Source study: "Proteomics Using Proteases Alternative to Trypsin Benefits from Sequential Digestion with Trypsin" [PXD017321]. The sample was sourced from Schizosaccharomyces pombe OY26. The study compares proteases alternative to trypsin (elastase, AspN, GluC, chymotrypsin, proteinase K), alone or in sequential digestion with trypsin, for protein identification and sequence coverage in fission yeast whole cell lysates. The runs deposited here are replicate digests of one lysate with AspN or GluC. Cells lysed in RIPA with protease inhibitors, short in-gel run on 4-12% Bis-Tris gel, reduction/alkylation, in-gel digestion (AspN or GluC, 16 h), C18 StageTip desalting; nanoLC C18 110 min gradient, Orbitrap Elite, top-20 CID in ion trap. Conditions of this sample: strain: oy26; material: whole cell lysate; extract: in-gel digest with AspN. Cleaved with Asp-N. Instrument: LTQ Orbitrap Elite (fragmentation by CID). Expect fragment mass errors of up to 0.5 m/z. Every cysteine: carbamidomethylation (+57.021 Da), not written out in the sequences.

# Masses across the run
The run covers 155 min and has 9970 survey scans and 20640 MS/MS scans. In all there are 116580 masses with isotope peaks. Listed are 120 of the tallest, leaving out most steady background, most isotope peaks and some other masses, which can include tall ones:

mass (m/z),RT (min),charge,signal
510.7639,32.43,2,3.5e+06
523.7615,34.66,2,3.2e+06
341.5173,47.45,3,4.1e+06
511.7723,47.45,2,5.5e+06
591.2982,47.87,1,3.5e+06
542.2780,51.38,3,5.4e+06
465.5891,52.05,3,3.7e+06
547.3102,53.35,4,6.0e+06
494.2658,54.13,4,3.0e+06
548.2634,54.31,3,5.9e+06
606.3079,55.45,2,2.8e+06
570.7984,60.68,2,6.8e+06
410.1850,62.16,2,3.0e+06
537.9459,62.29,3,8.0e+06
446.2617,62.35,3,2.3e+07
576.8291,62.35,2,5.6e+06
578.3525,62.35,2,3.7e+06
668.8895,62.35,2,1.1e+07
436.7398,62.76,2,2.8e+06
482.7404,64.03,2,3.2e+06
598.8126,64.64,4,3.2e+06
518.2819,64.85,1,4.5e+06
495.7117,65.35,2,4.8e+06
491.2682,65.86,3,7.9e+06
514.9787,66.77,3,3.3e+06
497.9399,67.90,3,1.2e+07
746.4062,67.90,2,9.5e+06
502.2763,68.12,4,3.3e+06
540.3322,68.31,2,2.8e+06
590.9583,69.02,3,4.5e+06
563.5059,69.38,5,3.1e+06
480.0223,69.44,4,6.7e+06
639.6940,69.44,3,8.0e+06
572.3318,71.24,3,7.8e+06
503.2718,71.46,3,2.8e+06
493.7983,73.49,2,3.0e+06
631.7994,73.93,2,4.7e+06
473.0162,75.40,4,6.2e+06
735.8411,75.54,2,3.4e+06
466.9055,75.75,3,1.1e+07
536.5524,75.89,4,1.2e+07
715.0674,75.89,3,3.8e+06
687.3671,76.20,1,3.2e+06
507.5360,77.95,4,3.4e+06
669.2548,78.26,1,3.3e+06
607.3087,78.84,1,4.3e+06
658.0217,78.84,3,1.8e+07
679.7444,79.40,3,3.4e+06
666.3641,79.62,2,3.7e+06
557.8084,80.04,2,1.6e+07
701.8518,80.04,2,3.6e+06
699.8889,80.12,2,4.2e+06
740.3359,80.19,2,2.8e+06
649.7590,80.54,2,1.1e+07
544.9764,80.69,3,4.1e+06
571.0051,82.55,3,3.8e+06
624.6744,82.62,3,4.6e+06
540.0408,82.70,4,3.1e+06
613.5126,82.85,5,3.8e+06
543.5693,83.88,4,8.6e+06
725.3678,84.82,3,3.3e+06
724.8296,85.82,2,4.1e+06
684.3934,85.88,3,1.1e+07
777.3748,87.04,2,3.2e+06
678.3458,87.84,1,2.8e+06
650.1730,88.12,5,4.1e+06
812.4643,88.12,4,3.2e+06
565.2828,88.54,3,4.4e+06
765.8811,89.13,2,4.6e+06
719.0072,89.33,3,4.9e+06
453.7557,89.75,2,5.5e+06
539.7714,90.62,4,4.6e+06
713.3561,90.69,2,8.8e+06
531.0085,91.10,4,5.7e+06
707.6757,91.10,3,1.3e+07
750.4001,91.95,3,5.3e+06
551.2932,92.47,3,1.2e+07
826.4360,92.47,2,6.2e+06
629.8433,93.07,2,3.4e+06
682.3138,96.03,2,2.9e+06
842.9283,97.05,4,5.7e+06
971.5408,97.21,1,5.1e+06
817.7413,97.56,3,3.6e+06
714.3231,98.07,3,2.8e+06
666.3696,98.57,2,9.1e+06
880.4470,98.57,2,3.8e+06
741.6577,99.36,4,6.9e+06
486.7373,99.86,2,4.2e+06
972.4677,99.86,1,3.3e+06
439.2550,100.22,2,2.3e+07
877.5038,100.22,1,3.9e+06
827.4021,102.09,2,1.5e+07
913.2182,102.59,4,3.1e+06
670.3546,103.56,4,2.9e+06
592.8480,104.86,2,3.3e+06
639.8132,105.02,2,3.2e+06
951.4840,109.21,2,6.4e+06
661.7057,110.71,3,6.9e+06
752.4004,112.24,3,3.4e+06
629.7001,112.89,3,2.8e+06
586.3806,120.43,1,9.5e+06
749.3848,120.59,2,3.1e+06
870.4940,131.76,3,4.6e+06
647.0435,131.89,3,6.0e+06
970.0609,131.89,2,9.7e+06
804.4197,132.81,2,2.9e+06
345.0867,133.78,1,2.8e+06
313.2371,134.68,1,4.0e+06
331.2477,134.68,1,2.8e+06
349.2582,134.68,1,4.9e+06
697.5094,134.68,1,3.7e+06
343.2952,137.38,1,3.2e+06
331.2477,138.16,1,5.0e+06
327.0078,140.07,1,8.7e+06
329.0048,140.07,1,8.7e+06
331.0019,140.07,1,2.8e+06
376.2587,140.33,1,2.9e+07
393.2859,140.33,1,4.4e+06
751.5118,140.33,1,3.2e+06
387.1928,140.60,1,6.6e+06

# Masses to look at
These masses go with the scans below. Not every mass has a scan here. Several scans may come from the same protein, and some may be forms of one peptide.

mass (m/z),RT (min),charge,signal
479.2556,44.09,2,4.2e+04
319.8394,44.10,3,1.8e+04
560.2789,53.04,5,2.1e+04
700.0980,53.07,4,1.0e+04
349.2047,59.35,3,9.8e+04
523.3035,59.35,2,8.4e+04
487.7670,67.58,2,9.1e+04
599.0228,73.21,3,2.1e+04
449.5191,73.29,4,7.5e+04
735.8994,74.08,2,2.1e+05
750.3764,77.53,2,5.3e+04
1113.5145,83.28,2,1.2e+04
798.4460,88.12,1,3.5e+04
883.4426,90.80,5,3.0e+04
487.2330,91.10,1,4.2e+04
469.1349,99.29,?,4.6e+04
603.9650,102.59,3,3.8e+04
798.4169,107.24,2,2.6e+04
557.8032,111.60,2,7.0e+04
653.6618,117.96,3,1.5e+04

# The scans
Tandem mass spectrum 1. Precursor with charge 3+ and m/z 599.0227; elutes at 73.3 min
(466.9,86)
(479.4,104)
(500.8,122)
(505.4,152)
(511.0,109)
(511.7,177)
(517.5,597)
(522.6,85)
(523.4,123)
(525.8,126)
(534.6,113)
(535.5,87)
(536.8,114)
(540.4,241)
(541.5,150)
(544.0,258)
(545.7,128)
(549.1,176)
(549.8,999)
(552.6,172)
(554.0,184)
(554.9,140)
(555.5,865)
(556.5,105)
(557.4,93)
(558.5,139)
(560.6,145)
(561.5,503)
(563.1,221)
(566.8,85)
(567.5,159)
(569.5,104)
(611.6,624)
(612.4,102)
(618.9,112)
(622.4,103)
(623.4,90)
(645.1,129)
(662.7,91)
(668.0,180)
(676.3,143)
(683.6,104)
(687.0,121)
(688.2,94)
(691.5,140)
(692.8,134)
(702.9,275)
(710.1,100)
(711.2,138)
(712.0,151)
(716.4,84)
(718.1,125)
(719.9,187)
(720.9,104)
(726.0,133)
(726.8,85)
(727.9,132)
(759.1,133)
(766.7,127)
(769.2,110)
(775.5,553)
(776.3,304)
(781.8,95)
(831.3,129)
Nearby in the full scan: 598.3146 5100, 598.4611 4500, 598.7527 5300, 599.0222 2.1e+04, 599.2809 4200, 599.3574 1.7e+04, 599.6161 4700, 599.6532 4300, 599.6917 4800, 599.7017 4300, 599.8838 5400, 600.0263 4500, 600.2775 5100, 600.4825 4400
Candidate: DLLRRLNPKDISKNL (prob. 0.90)
From: F-actin-capping protein subunit beta (acp2, Q9HGP5)
Matched peaks:
(466.9,86) = unassigned
(479.4,104) = unassigned
(500.8,122) = unassigned
(505.4,152) = unassigned
(511.0,109) = unassigned
(511.7,177) = unassigned
(517.5,597) = b13³⁺
(522.6,85) = unassigned
(523.4,123) = unassigned
(525.8,126) = unassigned
(534.6,113) = unassigned
(535.5,87) = unassigned
(536.8,114) = unassigned
(540.4,241) = unassigned
(541.5,150) = unassigned
(544.0,258) = unassigned
(545.7,128) = unassigned
(549.1,176) = unassigned
(549.8,999) = unassigned
(552.6,172) = unassigned
(554.0,184) = b9²⁺
(554.9,140) = unassigned
(555.5,865) = b14³⁺
(556.5,105) = unassigned
(557.4,93) = unassigned
(558.5,139) = unassigned
(560.6,145) = unassigned
(561.5,503) = unassigned
(563.1,221) = unassigned
(566.8,85) = unassigned
(567.5,159) = unassigned
(569.5,104) = unassigned
(611.6,624) = b10²⁺
(612.4,102) = unassigned
(618.9,112) = unassigned
(622.4,103) = unassigned
(623.4,90) = unassigned
(645.1,129) = unassigned
(662.7,91) = unassigned
(668.0,180) = b11²⁺
(676.3,143) = unassigned
(683.6,104) = unassigned
(687.0,121) = unassigned
(688.2,94) = unassigned
(691.5,140) = unassigned
(692.8,134) = unassigned
(702.9,275) = unassigned
(710.1,100) = unassigned
(711.2,138) = unassigned
(712.0,151) = unassigned
(716.4,84) = unassigned
(718.1,125) = unassigned
(719.9,187) = unassigned
(720.9,104) = unassigned
(726.0,133) = unassigned
(726.8,85) = unassigned
(727.9,132) = unassigned
(759.1,133) = unassigned
(766.7,127) = unassigned
(769.2,110) = unassigned
(775.5,553) = b13²⁺
(776.3,304) = unassigned
(781.8,95) = unassigned
(831.3,129) = unassigned

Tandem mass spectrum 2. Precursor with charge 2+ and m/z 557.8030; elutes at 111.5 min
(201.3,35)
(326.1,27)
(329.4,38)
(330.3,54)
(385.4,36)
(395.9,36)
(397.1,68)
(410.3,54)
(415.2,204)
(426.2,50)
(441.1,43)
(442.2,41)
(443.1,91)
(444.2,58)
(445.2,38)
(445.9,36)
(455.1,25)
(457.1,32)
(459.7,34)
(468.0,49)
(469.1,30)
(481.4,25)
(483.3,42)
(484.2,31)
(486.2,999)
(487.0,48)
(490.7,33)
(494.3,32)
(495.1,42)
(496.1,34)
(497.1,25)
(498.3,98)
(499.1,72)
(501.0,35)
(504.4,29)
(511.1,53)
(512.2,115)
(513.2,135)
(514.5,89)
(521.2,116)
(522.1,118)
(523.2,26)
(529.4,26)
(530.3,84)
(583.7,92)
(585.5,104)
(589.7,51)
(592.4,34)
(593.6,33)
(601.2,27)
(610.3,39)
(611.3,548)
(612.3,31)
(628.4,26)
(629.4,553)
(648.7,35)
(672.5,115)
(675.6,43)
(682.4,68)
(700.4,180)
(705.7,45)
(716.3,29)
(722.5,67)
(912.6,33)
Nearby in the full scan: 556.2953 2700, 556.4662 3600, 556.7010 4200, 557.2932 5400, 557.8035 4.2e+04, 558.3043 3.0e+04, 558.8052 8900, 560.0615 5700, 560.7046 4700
Candidate: DTILSVAPDLA (prob. 0.99)
From: F-actin-capping protein subunit beta (acp2, Q9HGP5)
Matched peaks:
(201.3,35) = unassigned
(326.1,27) = unassigned
(329.4,38) = unassigned
(330.3,54) = b3
(385.4,36) = unassigned
(395.9,36) = unassigned
(397.1,68) = unassigned
(410.3,54) = unassigned
(415.2,204) = y4
(426.2,50) = unassigned
(441.1,43) = unassigned
(442.2,41) = unassigned
(443.1,91) = b4
(444.2,58) = unassigned
(445.2,38) = unassigned
(445.9,36) = unassigned
(455.1,25) = unassigned
(457.1,32) = unassigned
(459.7,34) = unassigned
(468.0,49) = unassigned
(469.1,30) = unassigned
(481.4,25) = unassigned
(483.3,42) = unassigned
(484.2,31) = unassigned
(486.2,999) = y5
(487.0,48) = unassigned
(490.7,33) = unassigned
(494.3,32) = unassigned
(495.1,42) = unassigned
(496.1,34) = unassigned
(497.1,25) = unassigned
(498.3,98) = unassigned
(499.1,72) = unassigned
(501.0,35) = unassigned
(504.4,29) = unassigned
(511.1,53) = unassigned
(512.2,115) = b5-H2O
(513.2,135) = unassigned
(514.5,89) = unassigned
(521.2,116) = unassigned
(522.1,118) = unassigned
(523.2,26) = unassigned
(529.4,26) = unassigned
(530.3,84) = b5
(583.7,92) = unassigned
(585.5,104) = unassigned
(589.7,51) = unassigned
(592.4,34) = unassigned
(593.6,33) = unassigned
(601.2,27) = unassigned
(610.3,39) = unassigned
(611.3,548) = b6-H2O
(612.3,31) = b6-H2O M+1
(628.4,26) = unassigned
(629.4,553) = b6
(648.7,35) = unassigned
(672.5,115) = y7
(675.6,43) = unassigned
(682.4,68) = b7-H2O
(700.4,180) = b7
(705.7,45) = unassigned
(716.3,29) = unassigned
(722.5,67) = unassigned
(912.6,33) = b9

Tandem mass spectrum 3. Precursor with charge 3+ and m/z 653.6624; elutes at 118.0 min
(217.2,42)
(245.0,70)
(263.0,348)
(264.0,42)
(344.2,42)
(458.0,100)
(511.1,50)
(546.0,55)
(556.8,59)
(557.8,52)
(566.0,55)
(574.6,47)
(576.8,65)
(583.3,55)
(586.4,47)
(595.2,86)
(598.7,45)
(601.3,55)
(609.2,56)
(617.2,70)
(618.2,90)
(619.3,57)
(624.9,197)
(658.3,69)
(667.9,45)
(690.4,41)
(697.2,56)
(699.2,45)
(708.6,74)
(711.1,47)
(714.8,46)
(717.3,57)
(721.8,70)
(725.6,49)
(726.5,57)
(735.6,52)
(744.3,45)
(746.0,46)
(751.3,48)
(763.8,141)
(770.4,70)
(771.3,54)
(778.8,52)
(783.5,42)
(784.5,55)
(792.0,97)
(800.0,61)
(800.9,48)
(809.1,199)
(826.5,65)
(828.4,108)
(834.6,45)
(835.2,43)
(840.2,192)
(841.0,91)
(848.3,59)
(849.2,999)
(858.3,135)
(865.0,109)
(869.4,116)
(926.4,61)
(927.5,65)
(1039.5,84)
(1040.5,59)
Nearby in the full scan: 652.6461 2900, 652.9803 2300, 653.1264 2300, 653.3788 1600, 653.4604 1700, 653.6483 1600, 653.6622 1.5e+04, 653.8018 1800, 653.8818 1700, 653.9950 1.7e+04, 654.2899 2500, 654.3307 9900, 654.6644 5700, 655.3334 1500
Candidate: DEVLEALVGLKDNEGNPF (prob. 0.99)
From: Chromatin structure-remodeling complex subunit rsc4 (rsc4, Q09948)
Matched peaks:
(217.2,42) = unassigned
(245.0,70) = b2
(263.0,348) = y2
(264.0,42) = unassigned
(344.2,42) = unassigned
(458.0,100) = unassigned
(511.1,50) = unassigned
(546.0,55) = unassigned
(556.8,59) = unassigned
(557.8,52) = unassigned
(566.0,55) = unassigned
(574.6,47) = unassigned
(576.8,65) = unassigned
(583.3,55) = unassigned
(586.4,47) = unassigned
(595.2,86) = y11²⁺
(598.7,45) = unassigned
(601.3,55) = unassigned
(609.2,56) = unassigned
(617.2,70) = unassigned
(618.2,90) = unassigned
(619.3,57) = unassigned
(624.9,197) = unassigned
(658.3,69) = unassigned
(667.9,45) = unassigned
(690.4,41) = unassigned
(697.2,56) = unassigned
(699.2,45) = unassigned
(708.6,74) = unassigned
(711.1,47) = unassigned
(714.8,46) = unassigned
(717.3,57) = unassigned
(721.8,70) = unassigned
(725.6,49) = unassigned
(726.5,57) = unassigned
(735.6,52) = unassigned
(744.3,45) = unassigned
(746.0,46) = unassigned
(751.3,48) = unassigned
(763.8,141) = b14²⁺
(770.4,70) = b7
(771.3,54) = unassigned
(778.8,52) = unassigned
(783.5,42) = unassigned
(784.5,55) = unassigned
(792.0,97) = b15²⁺
(800.0,61) = unassigned
(800.9,48) = unassigned
(809.1,199) = unassigned
(826.5,65) = unassigned
(828.4,108) = unassigned
(834.6,45) = unassigned
(835.2,43) = unassigned
(840.2,192) = unassigned
(841.0,91) = unassigned
(848.3,59) = unassigned
(849.2,999) = b16²⁺
(858.3,135) = y16²⁺
(865.0,109) = unassigned
(869.4,116) = b8
(926.4,61) = b9
(927.5,65) = unassigned
(1039.5,84) = b10
(1040.5,59) = b10 M+1

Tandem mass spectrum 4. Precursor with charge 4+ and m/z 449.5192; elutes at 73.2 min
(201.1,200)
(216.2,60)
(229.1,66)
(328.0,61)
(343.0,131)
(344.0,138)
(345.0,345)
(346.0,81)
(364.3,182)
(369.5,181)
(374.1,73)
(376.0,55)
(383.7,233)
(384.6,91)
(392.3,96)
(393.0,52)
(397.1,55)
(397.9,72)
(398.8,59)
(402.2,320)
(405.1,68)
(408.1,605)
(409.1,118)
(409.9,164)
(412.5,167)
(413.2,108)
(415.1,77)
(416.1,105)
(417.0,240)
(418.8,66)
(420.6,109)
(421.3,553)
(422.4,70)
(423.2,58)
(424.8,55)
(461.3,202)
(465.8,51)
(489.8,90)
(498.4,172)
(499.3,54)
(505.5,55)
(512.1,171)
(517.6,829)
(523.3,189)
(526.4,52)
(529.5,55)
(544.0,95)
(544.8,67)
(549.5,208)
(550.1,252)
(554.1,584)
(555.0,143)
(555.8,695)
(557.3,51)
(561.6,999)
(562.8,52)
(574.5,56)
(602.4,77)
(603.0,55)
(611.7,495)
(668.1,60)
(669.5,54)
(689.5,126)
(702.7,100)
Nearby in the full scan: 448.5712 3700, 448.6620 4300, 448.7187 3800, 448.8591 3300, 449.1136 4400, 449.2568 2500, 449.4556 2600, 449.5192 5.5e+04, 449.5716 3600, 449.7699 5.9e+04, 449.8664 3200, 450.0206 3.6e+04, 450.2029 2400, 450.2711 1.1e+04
Same neutral mass as scan 1, in a different charge state and at about the same time. The peaks in common include scan 1's b9²⁺, b10²⁺, b11²⁺, b13³⁺ and b14³⁺.
Candidate: DLLRRLNPKDISKNL (prob. 0.99)
From: F-actin-capping protein subunit beta (acp2, Q9HGP5)
Matched peaks:
(201.1,200) = a2
(216.2,60) = unassigned
(229.1,66) = unassigned
(328.0,61) = unassigned
(343.0,131) = unassigned
(344.0,138) = unassigned
(345.0,345) = unassigned
(346.0,81) = unassigned
(364.3,182) = unassigned
(369.5,181) = unassigned
(374.1,73) = y3
(376.0,55) = unassigned
(383.7,233) = unassigned
(384.6,91) = unassigned
(392.3,96) = unassigned
(393.0,52) = unassigned
(397.1,55) = unassigned
(397.9,72) = unassigned
(398.8,59) = unassigned
(402.2,320) = unassigned
(405.1,68) = unassigned
(408.1,605) = b10³⁺
(409.1,118) = unassigned
(409.9,164) = unassigned
(412.5,167) = unassigned
(413.2,108) = unassigned
(415.1,77) = unassigned
(416.1,105) = unassigned
(417.0,240) = unassigned
(418.8,66) = unassigned
(420.6,109) = unassigned
(421.3,553) = unassigned
(422.4,70) = unassigned
(423.2,58) = unassigned
(424.8,55) = unassigned
(461.3,202) = y4
(465.8,51) = unassigned
(489.8,90) = b8²⁺
(498.4,172) = b4
(499.3,54) = b4 M+1
(505.5,55) = unassigned
(512.1,171) = unassigned
(517.6,829) = b13³⁺
(523.3,189) = y13³⁺
(526.4,52) = unassigned
(529.5,55) = unassigned
(544.0,95) = unassigned
(544.8,67) = unassigned
(549.5,208) = unassigned
(550.1,252) = unassigned
(554.1,584) = b9²⁺
(555.0,143) = unassigned
(555.8,695) = b14³⁺
(557.3,51) = unassigned
(561.6,999) = unassigned
(562.8,52) = unassigned
(574.5,56) = unassigned
(602.4,77) = unassigned
(603.0,55) = unassigned
(611.7,495) = b10²⁺
(668.1,60) = b11²⁺
(669.5,54) = unassigned
(689.5,126) = y6
(702.7,100) = unassigned

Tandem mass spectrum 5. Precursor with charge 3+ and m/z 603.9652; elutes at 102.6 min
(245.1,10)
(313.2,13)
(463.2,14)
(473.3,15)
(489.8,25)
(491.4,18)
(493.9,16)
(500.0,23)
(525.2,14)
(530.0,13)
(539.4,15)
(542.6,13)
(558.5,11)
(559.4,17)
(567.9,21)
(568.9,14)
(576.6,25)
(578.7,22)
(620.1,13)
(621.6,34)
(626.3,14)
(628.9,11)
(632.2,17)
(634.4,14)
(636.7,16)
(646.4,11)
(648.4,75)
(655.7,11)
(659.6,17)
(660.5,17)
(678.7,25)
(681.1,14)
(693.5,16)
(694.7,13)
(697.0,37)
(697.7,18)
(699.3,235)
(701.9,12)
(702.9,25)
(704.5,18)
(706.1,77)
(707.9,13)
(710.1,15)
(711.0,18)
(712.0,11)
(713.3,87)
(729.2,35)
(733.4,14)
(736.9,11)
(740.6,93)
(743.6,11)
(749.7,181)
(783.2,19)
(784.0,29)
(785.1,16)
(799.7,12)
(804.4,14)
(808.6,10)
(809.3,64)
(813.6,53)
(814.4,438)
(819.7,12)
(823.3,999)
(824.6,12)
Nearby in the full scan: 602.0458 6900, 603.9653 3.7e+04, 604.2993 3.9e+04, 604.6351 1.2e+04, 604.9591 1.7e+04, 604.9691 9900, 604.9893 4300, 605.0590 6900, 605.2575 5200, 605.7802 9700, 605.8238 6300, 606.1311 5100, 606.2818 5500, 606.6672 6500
Candidate: DEFLIARHELGESFF (prob. 0.85)
From: tRNA endonuclease vms1 (vms1, O74977)
Matched peaks:
(245.1,10) = unassigned
(313.2,13) = unassigned
(463.2,14) = unassigned
(473.3,15) = unassigned
(489.8,25) = unassigned
(491.4,18) = unassigned
(493.9,16) = unassigned
(500.0,23) = unassigned
(525.2,14) = unassigned
(530.0,13) = unassigned
(539.4,15) = unassigned
(542.6,13) = unassigned
(558.5,11) = unassigned
(559.4,17) = unassigned
(567.9,21) = unassigned
(568.9,14) = unassigned
(576.6,25) = unassigned
(578.7,22) = unassigned
(620.1,13) = unassigned
(621.6,34) = unassigned
(626.3,14) = unassigned
(628.9,11) = unassigned
(632.2,17) = unassigned
(634.4,14) = unassigned
(636.7,16) = unassigned
(646.4,11) = unassigned
(648.4,75) = unassigned
(655.7,11) = unassigned
(659.6,17) = unassigned
(660.5,17) = unassigned
(678.7,25) = unassigned
(681.1,14) = unassigned
(693.5,16) = unassigned
(694.7,13) = unassigned
(697.0,37) = b12-H2O²⁺
(697.7,18) = unassigned
(699.3,235) = y6
(701.9,12) = unassigned
(702.9,25) = unassigned
(704.5,18) = unassigned
(706.1,77) = b12²⁺
(707.9,13) = unassigned
(710.1,15) = unassigned
(711.0,18) = unassigned
(712.0,11) = unassigned
(713.3,87) = unassigned
(729.2,35) = unassigned
(733.4,14) = unassigned
(736.9,11) = unassigned
(740.6,93) = b13-H2O²⁺
(743.6,11) = unassigned
(749.7,181) = b13²⁺
(783.2,19) = unassigned
(784.0,29) = unassigned
(785.1,16) = unassigned
(799.7,12) = unassigned
(804.4,14) = unassigned
(808.6,10) = unassigned
(809.3,64) = unassigned
(813.6,53) = unassigned
(814.4,438) = b14-H2O²⁺ or b14-NH3²⁺
(819.7,12) = unassigned
(823.3,999) = b14²⁺
(824.6,12) = unassigned

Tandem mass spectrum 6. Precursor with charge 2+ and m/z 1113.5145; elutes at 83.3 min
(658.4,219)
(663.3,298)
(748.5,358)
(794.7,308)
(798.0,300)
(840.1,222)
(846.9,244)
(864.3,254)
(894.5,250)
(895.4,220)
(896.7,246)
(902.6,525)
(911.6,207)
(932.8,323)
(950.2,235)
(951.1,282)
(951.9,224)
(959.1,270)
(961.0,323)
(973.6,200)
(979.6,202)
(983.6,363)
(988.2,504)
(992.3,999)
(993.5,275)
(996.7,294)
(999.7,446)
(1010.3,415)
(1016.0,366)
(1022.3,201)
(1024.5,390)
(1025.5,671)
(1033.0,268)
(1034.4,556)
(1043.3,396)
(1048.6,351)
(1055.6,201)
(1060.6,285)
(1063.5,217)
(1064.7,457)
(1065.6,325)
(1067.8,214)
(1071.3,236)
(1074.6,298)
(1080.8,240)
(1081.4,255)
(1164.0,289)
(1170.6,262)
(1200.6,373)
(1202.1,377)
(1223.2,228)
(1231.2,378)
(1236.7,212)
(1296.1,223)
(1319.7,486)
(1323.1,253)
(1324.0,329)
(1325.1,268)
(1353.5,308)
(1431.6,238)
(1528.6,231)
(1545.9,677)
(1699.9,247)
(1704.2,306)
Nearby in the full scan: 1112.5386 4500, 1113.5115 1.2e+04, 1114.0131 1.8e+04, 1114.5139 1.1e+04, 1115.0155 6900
Candidate: DQPLKVNTCSESGNQYLLC (prob. 0.90)
From: F-actin-capping protein subunit beta (acp2, Q9HGP5)
Matched peaks:
(658.4,219) = unassigned
(663.3,298) = b6-H2O
(748.5,358) = unassigned
(794.7,308) = unassigned
(798.0,300) = unassigned
(840.1,222) = unassigned
(846.9,244) = unassigned
(864.3,254) = unassigned
(894.5,250) = unassigned
(895.4,220) = unassigned
(896.7,246) = b8
(902.6,525) = unassigned
(911.6,207) = b16²⁺
(932.8,323) = unassigned
(950.2,235) = unassigned
(951.1,282) = unassigned
(951.9,224) = unassigned
(959.1,270) = unassigned
(961.0,323) = unassigned
(973.6,200) = unassigned
(979.6,202) = unassigned
(983.6,363) = unassigned
(988.2,504) = unassigned
(992.3,999) = y17²⁺
(993.5,275) = unassigned
(996.7,294) = unassigned
(999.7,446) = unassigned
(1010.3,415) = unassigned
(1016.0,366) = unassigned
(1022.3,201) = unassigned
(1024.5,390) = b18²⁺
(1025.5,671) = unassigned
(1033.0,268) = unassigned
(1034.4,556) = unassigned
(1043.3,396) = unassigned
(1048.6,351) = unassigned
(1055.6,201) = unassigned
(1060.6,285) = unassigned
(1063.5,217) = unassigned
(1064.7,457) = unassigned
(1065.6,325) = unassigned
(1067.8,214) = unassigned
(1071.3,236) = unassigned
(1074.6,298) = unassigned
(1080.8,240) = unassigned
(1081.4,255) = unassigned
(1164.0,289) = unassigned
(1170.6,262) = y10
(1200.6,373) = unassigned
(1202.1,377) = unassigned
(1223.2,228) = unassigned
(1231.2,378) = unassigned
(1236.7,212) = unassigned
(1296.1,223) = unassigned
(1319.7,486) = unassigned
(1323.1,253) = unassigned
(1324.0,329) = unassigned
(1325.1,268) = unassigned
(1353.5,308) = unassigned
(1431.6,238) = y12
(1528.6,231) = y13-NH3
(1545.9,677) = unassigned
(1699.9,247) = unassigned
(1704.2,306) = unassigned

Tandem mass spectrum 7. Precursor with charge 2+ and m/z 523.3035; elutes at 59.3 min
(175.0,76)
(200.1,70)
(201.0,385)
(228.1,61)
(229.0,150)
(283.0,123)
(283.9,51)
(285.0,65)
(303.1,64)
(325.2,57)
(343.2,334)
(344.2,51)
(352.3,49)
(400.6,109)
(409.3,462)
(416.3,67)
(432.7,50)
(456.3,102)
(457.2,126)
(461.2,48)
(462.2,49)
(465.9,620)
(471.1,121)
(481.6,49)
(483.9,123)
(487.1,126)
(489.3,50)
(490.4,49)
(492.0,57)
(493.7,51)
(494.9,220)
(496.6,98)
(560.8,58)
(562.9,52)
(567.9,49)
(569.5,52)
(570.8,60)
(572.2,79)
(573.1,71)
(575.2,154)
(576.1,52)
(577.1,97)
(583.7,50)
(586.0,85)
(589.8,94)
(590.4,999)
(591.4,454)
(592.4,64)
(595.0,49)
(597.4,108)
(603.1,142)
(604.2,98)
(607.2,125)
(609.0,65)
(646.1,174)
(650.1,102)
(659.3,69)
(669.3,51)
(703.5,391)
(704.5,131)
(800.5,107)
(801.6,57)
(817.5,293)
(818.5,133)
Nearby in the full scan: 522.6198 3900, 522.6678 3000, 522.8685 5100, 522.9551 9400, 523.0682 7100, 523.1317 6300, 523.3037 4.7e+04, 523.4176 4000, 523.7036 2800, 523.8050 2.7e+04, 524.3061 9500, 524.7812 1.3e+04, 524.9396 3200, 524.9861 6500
Candidate: DLNLSSIKR (prob. 0.99)
From: Cytochrome b (cob, P05501)
Matched peaks:
(175.0,76) = unassigned
(200.1,70) = unassigned
(201.0,385) = a2
(228.1,61) = unassigned
(229.0,150) = b2
(283.0,123) = unassigned
(283.9,51) = unassigned
(285.0,65) = unassigned
(303.1,64) = y2
(325.2,57) = b3-H2O
(343.2,334) = b3
(344.2,51) = unassigned
(352.3,49) = y6²⁺
(400.6,109) = unassigned
(409.3,462) = y7²⁺
(416.3,67) = y3
(432.7,50) = unassigned
(456.3,102) = b4
(457.2,126) = unassigned
(461.2,48) = unassigned
(462.2,49) = unassigned
(465.9,620) = y8²⁺
(471.1,121) = unassigned
(481.6,49) = unassigned
(483.9,123) = unassigned
(487.1,126) = unassigned
(489.3,50) = unassigned
(490.4,49) = unassigned
(492.0,57) = unassigned
(493.7,51) = unassigned
(494.9,220) = unassigned
(496.6,98) = unassigned
(560.8,58) = unassigned
(562.9,52) = unassigned
(567.9,49) = unassigned
(569.5,52) = unassigned
(570.8,60) = unassigned
(572.2,79) = unassigned
(573.1,71) = unassigned
(575.2,154) = unassigned
(576.1,52) = unassigned
(577.1,97) = unassigned
(583.7,50) = unassigned
(586.0,85) = unassigned
(589.8,94) = unassigned
(590.4,999) = y5
(591.4,454) = y5 M+1
(592.4,64) = unassigned
(595.0,49) = unassigned
(597.4,108) = unassigned
(603.1,142) = unassigned
(604.2,98) = unassigned
(607.2,125) = unassigned
(609.0,65) = unassigned
(646.1,174) = unassigned
(650.1,102) = unassigned
(659.3,69) = unassigned
(669.3,51) = unassigned
(703.5,391) = y6
(704.5,131) = y6 M+1
(800.5,107) = y7-NH3
(801.6,57) = y7-NH3 M+1
(817.5,293) = y7
(818.5,133) = y7 M+1

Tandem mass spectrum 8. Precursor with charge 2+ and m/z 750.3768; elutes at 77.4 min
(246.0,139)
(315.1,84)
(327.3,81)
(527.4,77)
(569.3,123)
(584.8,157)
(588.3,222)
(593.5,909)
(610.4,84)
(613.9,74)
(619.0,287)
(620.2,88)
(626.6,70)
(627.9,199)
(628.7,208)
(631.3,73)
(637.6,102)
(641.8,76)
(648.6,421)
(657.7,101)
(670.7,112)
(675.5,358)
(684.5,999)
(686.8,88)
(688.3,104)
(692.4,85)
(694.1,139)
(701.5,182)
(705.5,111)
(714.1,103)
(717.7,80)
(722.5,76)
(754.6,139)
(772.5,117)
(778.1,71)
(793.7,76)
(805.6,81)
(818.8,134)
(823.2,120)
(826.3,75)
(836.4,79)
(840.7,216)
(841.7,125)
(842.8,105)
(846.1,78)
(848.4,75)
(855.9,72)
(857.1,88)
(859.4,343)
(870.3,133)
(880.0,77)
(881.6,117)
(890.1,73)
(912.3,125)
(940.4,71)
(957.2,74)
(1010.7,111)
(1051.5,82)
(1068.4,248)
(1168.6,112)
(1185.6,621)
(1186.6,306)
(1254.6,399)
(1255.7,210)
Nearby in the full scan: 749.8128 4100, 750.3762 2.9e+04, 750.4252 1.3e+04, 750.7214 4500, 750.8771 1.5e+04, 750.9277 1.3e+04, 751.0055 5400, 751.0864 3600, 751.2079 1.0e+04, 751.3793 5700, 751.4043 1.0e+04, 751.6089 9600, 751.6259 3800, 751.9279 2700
Candidate: DAQPNDSALRSVLN (prob. 0.99)
From: F-actin-capping protein subunit beta (acp2, Q9HGP5)
Matched peaks:
(246.0,139) = y2
(315.1,84) = b3
(327.3,81) = y3-H2O
(527.4,77) = unassigned
(569.3,123) = unassigned
(584.8,157) = unassigned
(588.3,222) = y5
(593.5,909) = y11²⁺
(610.4,84) = unassigned
(613.9,74) = unassigned
(619.0,287) = unassigned
(620.2,88) = unassigned
(626.6,70) = unassigned
(627.9,199) = b12²⁺
(628.7,208) = unassigned
(631.3,73) = unassigned
(637.6,102) = unassigned
(641.8,76) = unassigned
(648.6,421) = unassigned
(657.7,101) = unassigned
(670.7,112) = unassigned
(675.5,358) = unassigned
(684.5,999) = unassigned
(686.8,88) = unassigned
(688.3,104) = unassigned
(692.4,85) = unassigned
(694.1,139) = unassigned
(701.5,182) = y6
(705.5,111) = unassigned
(714.1,103) = unassigned
(717.7,80) = unassigned
(722.5,76) = unassigned
(754.6,139) = unassigned
(772.5,117) = y7
(778.1,71) = unassigned
(793.7,76) = unassigned
(805.6,81) = unassigned
(818.8,134) = unassigned
(823.2,120) = unassigned
(826.3,75) = unassigned
(836.4,79) = unassigned
(840.7,216) = unassigned
(841.7,125) = unassigned
(842.8,105) = unassigned
(846.1,78) = unassigned
(848.4,75) = unassigned
(855.9,72) = unassigned
(857.1,88) = unassigned
(859.4,343) = y8
(870.3,133) = unassigned
(880.0,77) = unassigned
(881.6,117) = unassigned
(890.1,73) = unassigned
(912.3,125) = b9
(940.4,71) = unassigned
(957.2,74) = unassigned
(1010.7,111) = unassigned
(1051.5,82) = b10-NH3
(1068.4,248) = b10
(1168.6,112) = y11-NH3
(1185.6,621) = y11
(1186.6,306) = y11 M+1
(1254.6,399) = b12
(1255.7,210) = b12 M+1

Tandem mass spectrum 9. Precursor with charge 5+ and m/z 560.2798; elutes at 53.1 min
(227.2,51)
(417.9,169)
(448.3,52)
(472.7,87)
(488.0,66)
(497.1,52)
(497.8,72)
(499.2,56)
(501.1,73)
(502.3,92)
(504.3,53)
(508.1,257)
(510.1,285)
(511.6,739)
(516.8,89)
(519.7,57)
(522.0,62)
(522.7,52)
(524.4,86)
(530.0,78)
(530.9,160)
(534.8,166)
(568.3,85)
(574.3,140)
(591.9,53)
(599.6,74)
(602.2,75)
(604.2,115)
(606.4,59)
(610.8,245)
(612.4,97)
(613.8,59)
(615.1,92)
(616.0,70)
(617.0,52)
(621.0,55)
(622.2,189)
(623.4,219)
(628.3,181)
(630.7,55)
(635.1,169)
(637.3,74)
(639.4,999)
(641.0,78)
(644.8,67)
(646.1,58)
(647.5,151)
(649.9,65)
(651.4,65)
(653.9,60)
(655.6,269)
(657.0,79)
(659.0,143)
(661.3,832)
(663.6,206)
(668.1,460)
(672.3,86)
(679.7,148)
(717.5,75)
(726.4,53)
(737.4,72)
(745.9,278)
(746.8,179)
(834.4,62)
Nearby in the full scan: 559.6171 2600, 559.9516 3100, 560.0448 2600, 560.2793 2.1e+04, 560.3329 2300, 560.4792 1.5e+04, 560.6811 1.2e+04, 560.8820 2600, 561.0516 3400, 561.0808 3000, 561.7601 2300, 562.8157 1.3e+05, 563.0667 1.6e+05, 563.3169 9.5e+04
Candidate: (ac)-SDPARKSFTEQGKEKMTPDSSKSTL (prob. 0.90)
From: Heat shock protein hsp9 (hsp9, P50519)
Matched peaks:
(227.2,51) = unassigned
(417.9,169) = y8²⁺
(448.3,52) = y4
(472.7,87) = unassigned
(488.0,66) = unassigned
(497.1,52) = unassigned
(497.8,72) = unassigned
(499.2,56) = unassigned
(501.1,73) = unassigned
(502.3,92) = unassigned
(504.3,53) = unassigned
(508.1,257) = unassigned
(510.1,285) = unassigned
(511.6,739) = unassigned
(516.8,89) = b9²⁺
(519.7,57) = unassigned
(522.0,62) = unassigned
(522.7,52) = unassigned
(524.4,86) = unassigned
(530.0,78) = unassigned
(530.9,160) = unassigned
(534.8,166) = unassigned
(568.3,85) = unassigned
(574.3,140) = unassigned
(591.9,53) = unassigned
(599.6,74) = unassigned
(602.2,75) = unassigned
(604.2,115) = y6-H2O
(606.4,59) = unassigned
(610.8,245) = unassigned
(612.4,97) = unassigned
(613.8,59) = unassigned
(615.1,92) = unassigned
(616.0,70) = unassigned
(617.0,52) = unassigned
(621.0,55) = unassigned
(622.2,189) = y6
(623.4,219) = unassigned
(628.3,181) = unassigned
(630.7,55) = unassigned
(635.1,169) = unassigned
(637.3,74) = unassigned
(639.4,999) = unassigned
(641.0,78) = unassigned
(644.8,67) = unassigned
(646.1,58) = unassigned
(647.5,151) = unassigned
(649.9,65) = unassigned
(651.4,65) = unassigned
(653.9,60) = unassigned
(655.6,269) = b17³⁺
(657.0,79) = unassigned
(659.0,143) = unassigned
(661.3,832) = unassigned
(663.6,206) = unassigned
(668.1,460) = unassigned
(672.3,86) = y18³⁺
(679.7,148) = unassigned
(717.5,75) = unassigned
(726.4,53) = unassigned
(737.4,72) = y7
(745.9,278) = unassigned
(746.8,179) = unassigned
(834.4,62) = y8

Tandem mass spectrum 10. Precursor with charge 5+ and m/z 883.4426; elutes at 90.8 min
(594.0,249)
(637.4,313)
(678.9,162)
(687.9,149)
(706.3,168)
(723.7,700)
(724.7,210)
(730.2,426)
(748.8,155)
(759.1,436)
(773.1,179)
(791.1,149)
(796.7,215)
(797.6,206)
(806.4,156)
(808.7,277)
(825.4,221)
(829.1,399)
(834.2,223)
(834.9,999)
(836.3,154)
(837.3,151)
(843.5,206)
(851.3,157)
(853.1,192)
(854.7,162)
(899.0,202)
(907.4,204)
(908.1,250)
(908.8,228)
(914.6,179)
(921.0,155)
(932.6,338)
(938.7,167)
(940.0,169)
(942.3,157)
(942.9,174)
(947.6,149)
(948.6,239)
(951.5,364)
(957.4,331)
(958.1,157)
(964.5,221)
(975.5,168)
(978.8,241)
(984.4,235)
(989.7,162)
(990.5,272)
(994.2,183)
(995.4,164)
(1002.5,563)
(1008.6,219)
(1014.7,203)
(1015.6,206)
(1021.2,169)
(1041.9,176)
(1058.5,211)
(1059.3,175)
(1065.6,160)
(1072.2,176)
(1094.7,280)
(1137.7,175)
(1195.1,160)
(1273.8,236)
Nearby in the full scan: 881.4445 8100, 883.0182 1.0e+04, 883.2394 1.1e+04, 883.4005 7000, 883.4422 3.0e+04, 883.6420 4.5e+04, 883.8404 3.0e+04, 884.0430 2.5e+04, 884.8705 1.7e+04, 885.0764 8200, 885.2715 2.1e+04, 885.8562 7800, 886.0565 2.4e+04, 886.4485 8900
Candidate: not identified

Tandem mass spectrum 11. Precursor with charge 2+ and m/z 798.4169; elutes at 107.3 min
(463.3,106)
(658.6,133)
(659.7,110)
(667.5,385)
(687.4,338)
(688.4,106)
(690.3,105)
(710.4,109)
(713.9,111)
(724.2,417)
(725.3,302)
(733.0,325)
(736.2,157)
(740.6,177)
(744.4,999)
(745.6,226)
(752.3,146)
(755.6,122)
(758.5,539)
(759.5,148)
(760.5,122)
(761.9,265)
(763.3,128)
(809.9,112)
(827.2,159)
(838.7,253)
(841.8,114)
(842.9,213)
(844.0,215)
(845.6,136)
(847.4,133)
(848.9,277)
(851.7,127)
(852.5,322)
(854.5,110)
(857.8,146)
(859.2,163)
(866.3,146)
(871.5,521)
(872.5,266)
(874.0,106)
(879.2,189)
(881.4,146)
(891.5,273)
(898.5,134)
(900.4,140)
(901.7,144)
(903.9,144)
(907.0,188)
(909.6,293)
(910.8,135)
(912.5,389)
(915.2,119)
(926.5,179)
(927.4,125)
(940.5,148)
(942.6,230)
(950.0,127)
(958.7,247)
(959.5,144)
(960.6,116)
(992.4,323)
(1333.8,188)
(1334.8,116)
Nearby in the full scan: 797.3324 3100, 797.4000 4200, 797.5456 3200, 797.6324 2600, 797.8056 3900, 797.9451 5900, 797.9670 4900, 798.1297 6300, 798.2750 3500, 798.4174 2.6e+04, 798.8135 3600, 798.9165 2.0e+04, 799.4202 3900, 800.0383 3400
Candidate: KSNPFLALANNYMI (prob. 0.90)
From: Cytochrome b (cob, P05501)
Matched peaks:
(463.3,106) = unassigned
(658.6,133) = unassigned
(659.7,110) = unassigned
(667.5,385) = b12²⁺
(687.4,338) = b6
(688.4,106) = b6 M+1
(690.3,105) = unassigned
(710.4,109) = unassigned
(713.9,111) = unassigned
(724.2,417) = unassigned
(725.3,302) = unassigned
(733.0,325) = b13²⁺
(736.2,157) = unassigned
(740.6,177) = unassigned
(744.4,999) = unassigned
(745.6,226) = unassigned
(752.3,146) = unassigned
(755.6,122) = unassigned
(758.5,539) = b7
(759.5,148) = b7 M+1
(760.5,122) = unassigned
(761.9,265) = unassigned
(763.3,128) = unassigned
(809.9,112) = unassigned
(827.2,159) = unassigned
(838.7,253) = unassigned
(841.8,114) = unassigned
(842.9,213) = unassigned
(844.0,215) = unassigned
(845.6,136) = unassigned
(847.4,133) = unassigned
(848.9,277) = unassigned
(851.7,127) = unassigned
(852.5,322) = unassigned
(854.5,110) = b8-NH3
(857.8,146) = unassigned
(859.2,163) = unassigned
(866.3,146) = unassigned
(871.5,521) = b8
(872.5,266) = b8 M+1
(874.0,106) = unassigned
(879.2,189) = unassigned
(881.4,146) = unassigned
(891.5,273) = unassigned
(898.5,134) = unassigned
(900.4,140) = unassigned
(901.7,144) = unassigned
(903.9,144) = unassigned
(907.0,188) = unassigned
(909.6,293) = y8
(910.8,135) = y8 M+1
(912.5,389) = unassigned
(915.2,119) = unassigned
(926.5,179) = unassigned
(927.4,125) = unassigned
(940.5,148) = unassigned
(942.6,230) = b9
(950.0,127) = unassigned
(958.7,247) = unassigned
(959.5,144) = unassigned
(960.6,116) = unassigned
(992.4,323) = unassigned
(1333.8,188) = b12
(1334.8,116) = b12 M+1

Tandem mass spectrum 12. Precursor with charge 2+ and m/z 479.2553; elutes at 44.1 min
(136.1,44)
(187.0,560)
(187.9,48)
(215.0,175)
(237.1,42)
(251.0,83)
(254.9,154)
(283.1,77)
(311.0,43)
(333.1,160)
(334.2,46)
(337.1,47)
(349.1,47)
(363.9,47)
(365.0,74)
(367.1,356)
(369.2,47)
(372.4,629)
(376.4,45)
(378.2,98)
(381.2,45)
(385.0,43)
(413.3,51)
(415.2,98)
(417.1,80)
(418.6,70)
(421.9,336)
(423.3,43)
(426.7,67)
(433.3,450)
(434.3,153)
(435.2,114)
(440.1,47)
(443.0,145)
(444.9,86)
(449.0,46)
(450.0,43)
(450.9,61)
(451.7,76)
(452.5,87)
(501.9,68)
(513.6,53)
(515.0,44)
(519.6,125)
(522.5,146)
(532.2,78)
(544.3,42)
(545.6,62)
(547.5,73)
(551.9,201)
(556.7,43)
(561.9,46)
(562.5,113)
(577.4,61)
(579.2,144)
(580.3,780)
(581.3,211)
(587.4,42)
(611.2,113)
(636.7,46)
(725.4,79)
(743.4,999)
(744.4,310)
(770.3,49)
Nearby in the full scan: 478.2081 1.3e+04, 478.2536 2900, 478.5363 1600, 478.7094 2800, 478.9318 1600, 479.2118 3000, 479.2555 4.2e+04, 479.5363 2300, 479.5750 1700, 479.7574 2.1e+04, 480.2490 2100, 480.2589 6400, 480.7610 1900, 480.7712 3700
Candidate: DVYFGKTK (prob. 0.95)
From: F-actin-capping protein subunit beta (acp2, Q9HGP5)
Matched peaks:
(136.1,44) = immonium Y
(187.0,560) = a2
(187.9,48) = unassigned
(215.0,175) = b2
(237.1,42) = unassigned
(251.0,83) = unassigned
(254.9,154) = unassigned
(283.1,77) = unassigned
(311.0,43) = unassigned
(333.1,160) = unassigned
(334.2,46) = unassigned
(337.1,47) = unassigned
(349.1,47) = unassigned
(363.9,47) = unassigned
(365.0,74) = unassigned
(367.1,356) = unassigned
(369.2,47) = unassigned
(372.4,629) = y6²⁺
(376.4,45) = y3
(378.2,98) = b3
(381.2,45) = unassigned
(385.0,43) = unassigned
(413.3,51) = unassigned
(415.2,98) = y4-H2O
(417.1,80) = unassigned
(418.6,70) = unassigned
(421.9,336) = y7²⁺
(423.3,43) = unassigned
(426.7,67) = unassigned
(433.3,450) = y4
(434.3,153) = y4 M+1
(435.2,114) = unassigned
(440.1,47) = unassigned
(443.0,145) = unassigned
(444.9,86) = unassigned
(449.0,46) = unassigned
(450.0,43) = unassigned
(450.9,61) = unassigned
(451.7,76) = unassigned
(452.5,87) = unassigned
(501.9,68) = unassigned
(513.6,53) = unassigned
(515.0,44) = unassigned
(519.6,125) = unassigned
(522.5,146) = unassigned
(532.2,78) = unassigned
(544.3,42) = unassigned
(545.6,62) = unassigned
(547.5,73) = unassigned
(551.9,201) = unassigned
(556.7,43) = unassigned
(561.9,46) = unassigned
(562.5,113) = unassigned
(577.4,61) = unassigned
(579.2,144) = unassigned
(580.3,780) = y5
(581.3,211) = y5 M+1
(587.4,42) = unassigned
(611.2,113) = unassigned
(636.7,46) = unassigned
(725.4,79) = y6-H2O
(743.4,999) = y6
(744.4,310) = y6 M+1
(770.3,49) = unassigned

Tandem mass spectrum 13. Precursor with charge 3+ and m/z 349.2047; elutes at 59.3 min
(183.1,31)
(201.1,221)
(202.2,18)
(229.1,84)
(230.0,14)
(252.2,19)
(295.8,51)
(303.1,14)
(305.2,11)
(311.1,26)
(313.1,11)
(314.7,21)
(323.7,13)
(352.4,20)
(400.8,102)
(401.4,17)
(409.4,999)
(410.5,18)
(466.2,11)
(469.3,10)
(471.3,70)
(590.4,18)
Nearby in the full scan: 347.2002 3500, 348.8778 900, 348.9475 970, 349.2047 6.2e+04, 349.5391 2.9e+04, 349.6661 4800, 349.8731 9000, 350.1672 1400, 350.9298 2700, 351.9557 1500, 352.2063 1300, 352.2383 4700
The same neutral mass as scan 7, at another charge and at about the same time. Recurring here: that scan's b2, y6²⁺ and y7²⁺.
Candidate: DLNLSSIKR (prob. 0.99)
From: Cytochrome b (cob, P05501)
Matched peaks:
(183.1,31) = unassigned
(201.1,221) = a2
(202.2,18) = unassigned
(229.1,84) = b2
(230.0,14) = unassigned
(252.2,19) = unassigned
(295.8,51) = y5²⁺
(303.1,14) = unassigned
(305.2,11) = unassigned
(311.1,26) = y8³⁺
(313.1,11) = unassigned
(314.7,21) = unassigned
(323.7,13) = unassigned
(352.4,20) = y6²⁺
(400.8,102) = unassigned
(401.4,17) = unassigned
(409.4,999) = y7²⁺
(410.5,18) = unassigned
(466.2,11) = unassigned
(469.3,10) = unassigned
(471.3,70) = unassigned
(590.4,18) = unassigned

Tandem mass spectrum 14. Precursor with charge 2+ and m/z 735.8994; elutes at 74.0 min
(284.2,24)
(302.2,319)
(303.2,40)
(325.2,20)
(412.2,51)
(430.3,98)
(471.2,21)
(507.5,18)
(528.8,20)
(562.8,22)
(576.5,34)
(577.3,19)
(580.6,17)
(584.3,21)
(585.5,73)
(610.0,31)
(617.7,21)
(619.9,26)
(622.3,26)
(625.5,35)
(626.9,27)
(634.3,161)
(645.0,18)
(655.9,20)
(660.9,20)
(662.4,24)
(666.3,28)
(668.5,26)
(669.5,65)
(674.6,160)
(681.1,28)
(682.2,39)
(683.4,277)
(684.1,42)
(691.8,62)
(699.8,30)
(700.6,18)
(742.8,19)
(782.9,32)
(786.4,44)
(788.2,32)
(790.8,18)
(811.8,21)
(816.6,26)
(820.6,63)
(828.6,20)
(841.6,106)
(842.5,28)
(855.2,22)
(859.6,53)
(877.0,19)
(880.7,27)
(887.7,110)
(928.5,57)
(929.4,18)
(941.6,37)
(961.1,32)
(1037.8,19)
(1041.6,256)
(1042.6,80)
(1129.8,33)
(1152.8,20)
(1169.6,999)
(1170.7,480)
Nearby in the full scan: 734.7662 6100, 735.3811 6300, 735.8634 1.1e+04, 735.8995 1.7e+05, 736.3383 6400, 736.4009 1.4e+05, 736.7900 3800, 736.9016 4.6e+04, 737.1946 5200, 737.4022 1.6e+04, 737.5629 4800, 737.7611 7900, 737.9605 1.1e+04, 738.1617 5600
Candidate: DIINQTRSIQPVS (prob. 0.99)
From: F-actin-capping protein subunit beta (acp2, Q9HGP5)
Matched peaks:
(284.2,24) = y3-H2O
(302.2,319) = y3
(303.2,40) = unassigned
(325.2,20) = unassigned
(412.2,51) = y4-H2O
(430.3,98) = y4
(471.2,21) = unassigned
(507.5,18) = unassigned
(528.8,20) = unassigned
(562.8,22) = unassigned
(576.5,34) = unassigned
(577.3,19) = unassigned
(580.6,17) = unassigned
(584.3,21) = b5
(585.5,73) = unassigned
(610.0,31) = unassigned
(617.7,21) = unassigned
(619.9,26) = unassigned
(622.3,26) = unassigned
(625.5,35) = unassigned
(626.9,27) = unassigned
(634.3,161) = b11²⁺
(645.0,18) = unassigned
(655.9,20) = unassigned
(660.9,20) = unassigned
(662.4,24) = unassigned
(666.3,28) = unassigned
(668.5,26) = unassigned
(669.5,65) = unassigned
(674.6,160) = b12-H2O²⁺
(681.1,28) = unassigned
(682.2,39) = unassigned
(683.4,277) = b12²⁺
(684.1,42) = unassigned
(691.8,62) = unassigned
(699.8,30) = unassigned
(700.6,18) = unassigned
(742.8,19) = unassigned
(782.9,32) = unassigned
(786.4,44) = unassigned
(788.2,32) = unassigned
(790.8,18) = unassigned
(811.8,21) = unassigned
(816.6,26) = unassigned
(820.6,63) = unassigned
(828.6,20) = unassigned
(841.6,106) = b7
(842.5,28) = b7 M+1
(855.2,22) = unassigned
(859.6,53) = unassigned
(877.0,19) = unassigned
(880.7,27) = unassigned
(887.7,110) = y8
(928.5,57) = b8
(929.4,18) = b8 M+1
(941.6,37) = unassigned
(961.1,32) = unassigned
(1037.8,19) = unassigned
(1041.6,256) = b9
(1042.6,80) = b9 M+1
(1129.8,33) = unassigned
(1152.8,20) = unassigned
(1169.6,999) = b10
(1170.7,480) = b10 M+1

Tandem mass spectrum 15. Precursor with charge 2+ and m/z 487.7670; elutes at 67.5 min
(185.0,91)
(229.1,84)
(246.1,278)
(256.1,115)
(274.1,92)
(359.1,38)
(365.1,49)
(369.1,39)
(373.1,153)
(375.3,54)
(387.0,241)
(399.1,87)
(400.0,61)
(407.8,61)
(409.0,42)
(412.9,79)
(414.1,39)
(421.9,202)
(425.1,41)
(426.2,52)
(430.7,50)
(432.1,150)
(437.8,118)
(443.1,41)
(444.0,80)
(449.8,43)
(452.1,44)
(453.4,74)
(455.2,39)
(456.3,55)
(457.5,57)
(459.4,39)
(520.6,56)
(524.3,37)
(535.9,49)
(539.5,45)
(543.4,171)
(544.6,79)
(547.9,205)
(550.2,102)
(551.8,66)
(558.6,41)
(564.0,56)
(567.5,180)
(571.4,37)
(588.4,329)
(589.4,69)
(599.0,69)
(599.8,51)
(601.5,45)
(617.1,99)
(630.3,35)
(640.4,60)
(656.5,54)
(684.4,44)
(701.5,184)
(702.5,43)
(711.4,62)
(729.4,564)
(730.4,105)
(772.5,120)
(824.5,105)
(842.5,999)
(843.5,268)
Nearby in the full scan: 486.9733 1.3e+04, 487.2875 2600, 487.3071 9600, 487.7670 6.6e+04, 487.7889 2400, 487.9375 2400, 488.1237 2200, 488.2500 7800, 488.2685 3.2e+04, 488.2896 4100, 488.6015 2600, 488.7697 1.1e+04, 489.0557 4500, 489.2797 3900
Relative to scan 8, this peptide measures about 525.22 Da lighter. The peaks in common include that scan's y5, y6 and y7. Moved by the same mass: that scan's b10 to 543.4 (b5 here), b12 to 729.4 (b7 here).
Candidate: DSALRSVLN (prob. 0.99)
From: F-actin-capping protein subunit beta (acp2, Q9HGP5)
Matched peaks:
(185.0,91) = b2-H2O
(229.1,84) = y2-NH3
(246.1,278) = y2 or a3
(256.1,115) = b3-H2O
(274.1,92) = b3
(359.1,38) = unassigned
(365.1,49) = unassigned
(369.1,39) = b4-H2O
(373.1,153) = unassigned
(375.3,54) = unassigned
(387.0,241) = y7²⁺ or b4
(399.1,87) = unassigned
(400.0,61) = unassigned
(407.8,61) = unassigned
(409.0,42) = unassigned
(412.9,79) = unassigned
(414.1,39) = unassigned
(421.9,202) = unassigned
(425.1,41) = unassigned
(426.2,52) = unassigned
(430.7,50) = unassigned
(432.1,150) = y4
(437.8,118) = unassigned
(443.1,41) = unassigned
(444.0,80) = unassigned
(449.8,43) = unassigned
(452.1,44) = unassigned
(453.4,74) = unassigned
(455.2,39) = unassigned
(456.3,55) = unassigned
(457.5,57) = unassigned
(459.4,39) = unassigned
(520.6,56) = unassigned
(524.3,37) = unassigned
(535.9,49) = unassigned
(539.5,45) = unassigned
(543.4,171) = b5
(544.6,79) = unassigned
(547.9,205) = unassigned
(550.2,102) = unassigned
(551.8,66) = unassigned
(558.6,41) = unassigned
(564.0,56) = unassigned
(567.5,180) = unassigned
(571.4,37) = y5-NH3
(588.4,329) = y5
(589.4,69) = y5 M+1
(599.0,69) = unassigned
(599.8,51) = unassigned
(601.5,45) = unassigned
(617.1,99) = unassigned
(630.3,35) = b6
(640.4,60) = unassigned
(656.5,54) = unassigned
(684.4,44) = y6-NH3
(701.5,184) = y6
(702.5,43) = y6 M+1
(711.4,62) = b7-H2O
(729.4,564) = b7
(730.4,105) = b7 M+1
(772.5,120) = y7
(824.5,105) = b8-H2O
(842.5,999) = b8
(843.5,268) = b8 M+1

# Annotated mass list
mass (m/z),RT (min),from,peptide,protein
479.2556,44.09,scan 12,DVYFGKTK,acp2
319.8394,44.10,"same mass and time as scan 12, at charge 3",DVYFGKTK,acp2
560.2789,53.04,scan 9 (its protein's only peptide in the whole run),(ac)-SDPARKSFTEQGKEKMTPDSSKSTL,hsp9 (rests on one peptide)
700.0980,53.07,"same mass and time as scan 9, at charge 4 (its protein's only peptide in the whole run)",(ac)-SDPARKSFTEQGKEKMTPDSSKSTL,hsp9 (rests on one peptide)
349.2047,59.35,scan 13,DLNLSSIKR,cob
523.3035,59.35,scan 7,DLNLSSIKR,cob
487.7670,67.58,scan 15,DSALRSVLN,acp2
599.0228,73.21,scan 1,DLLRRLNPKDISKNL,acp2
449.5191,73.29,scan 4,DLLRRLNPKDISKNL,acp2
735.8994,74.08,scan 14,DIINQTRSIQPVS,acp2
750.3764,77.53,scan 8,DAQPNDSALRSVLN,acp2
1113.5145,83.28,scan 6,DQPLKVNTCSESGNQYLLC,acp2
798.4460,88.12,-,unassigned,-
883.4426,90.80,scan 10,unassigned,-
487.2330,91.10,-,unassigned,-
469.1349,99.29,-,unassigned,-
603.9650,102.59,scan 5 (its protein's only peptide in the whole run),DEFLIARHELGESFF,vms1 (rests on one peptide)
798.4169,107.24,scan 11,KSNPFLALANNYMI,cob
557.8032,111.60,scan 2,DTILSVAPDLA,acp2
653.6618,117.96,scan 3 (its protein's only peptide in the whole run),DEVLEALVGLKDNEGNPF,rsc4 (rests on one peptide)

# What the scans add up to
- Scans 1, 2, 4, 6, 8, 12, 14 and 15: 7 peptides of F-actin-capping protein subunit beta (acp2, Q9HGP5). These scans cover residues 9-34, 42-60 and 230-264 of its 268 residues.
- Scans 7, 11 and 13: 2 peptides of Cytochrome b (cob, P05501). These scans cover residues 5-18 and 379-387 of its 387 residues.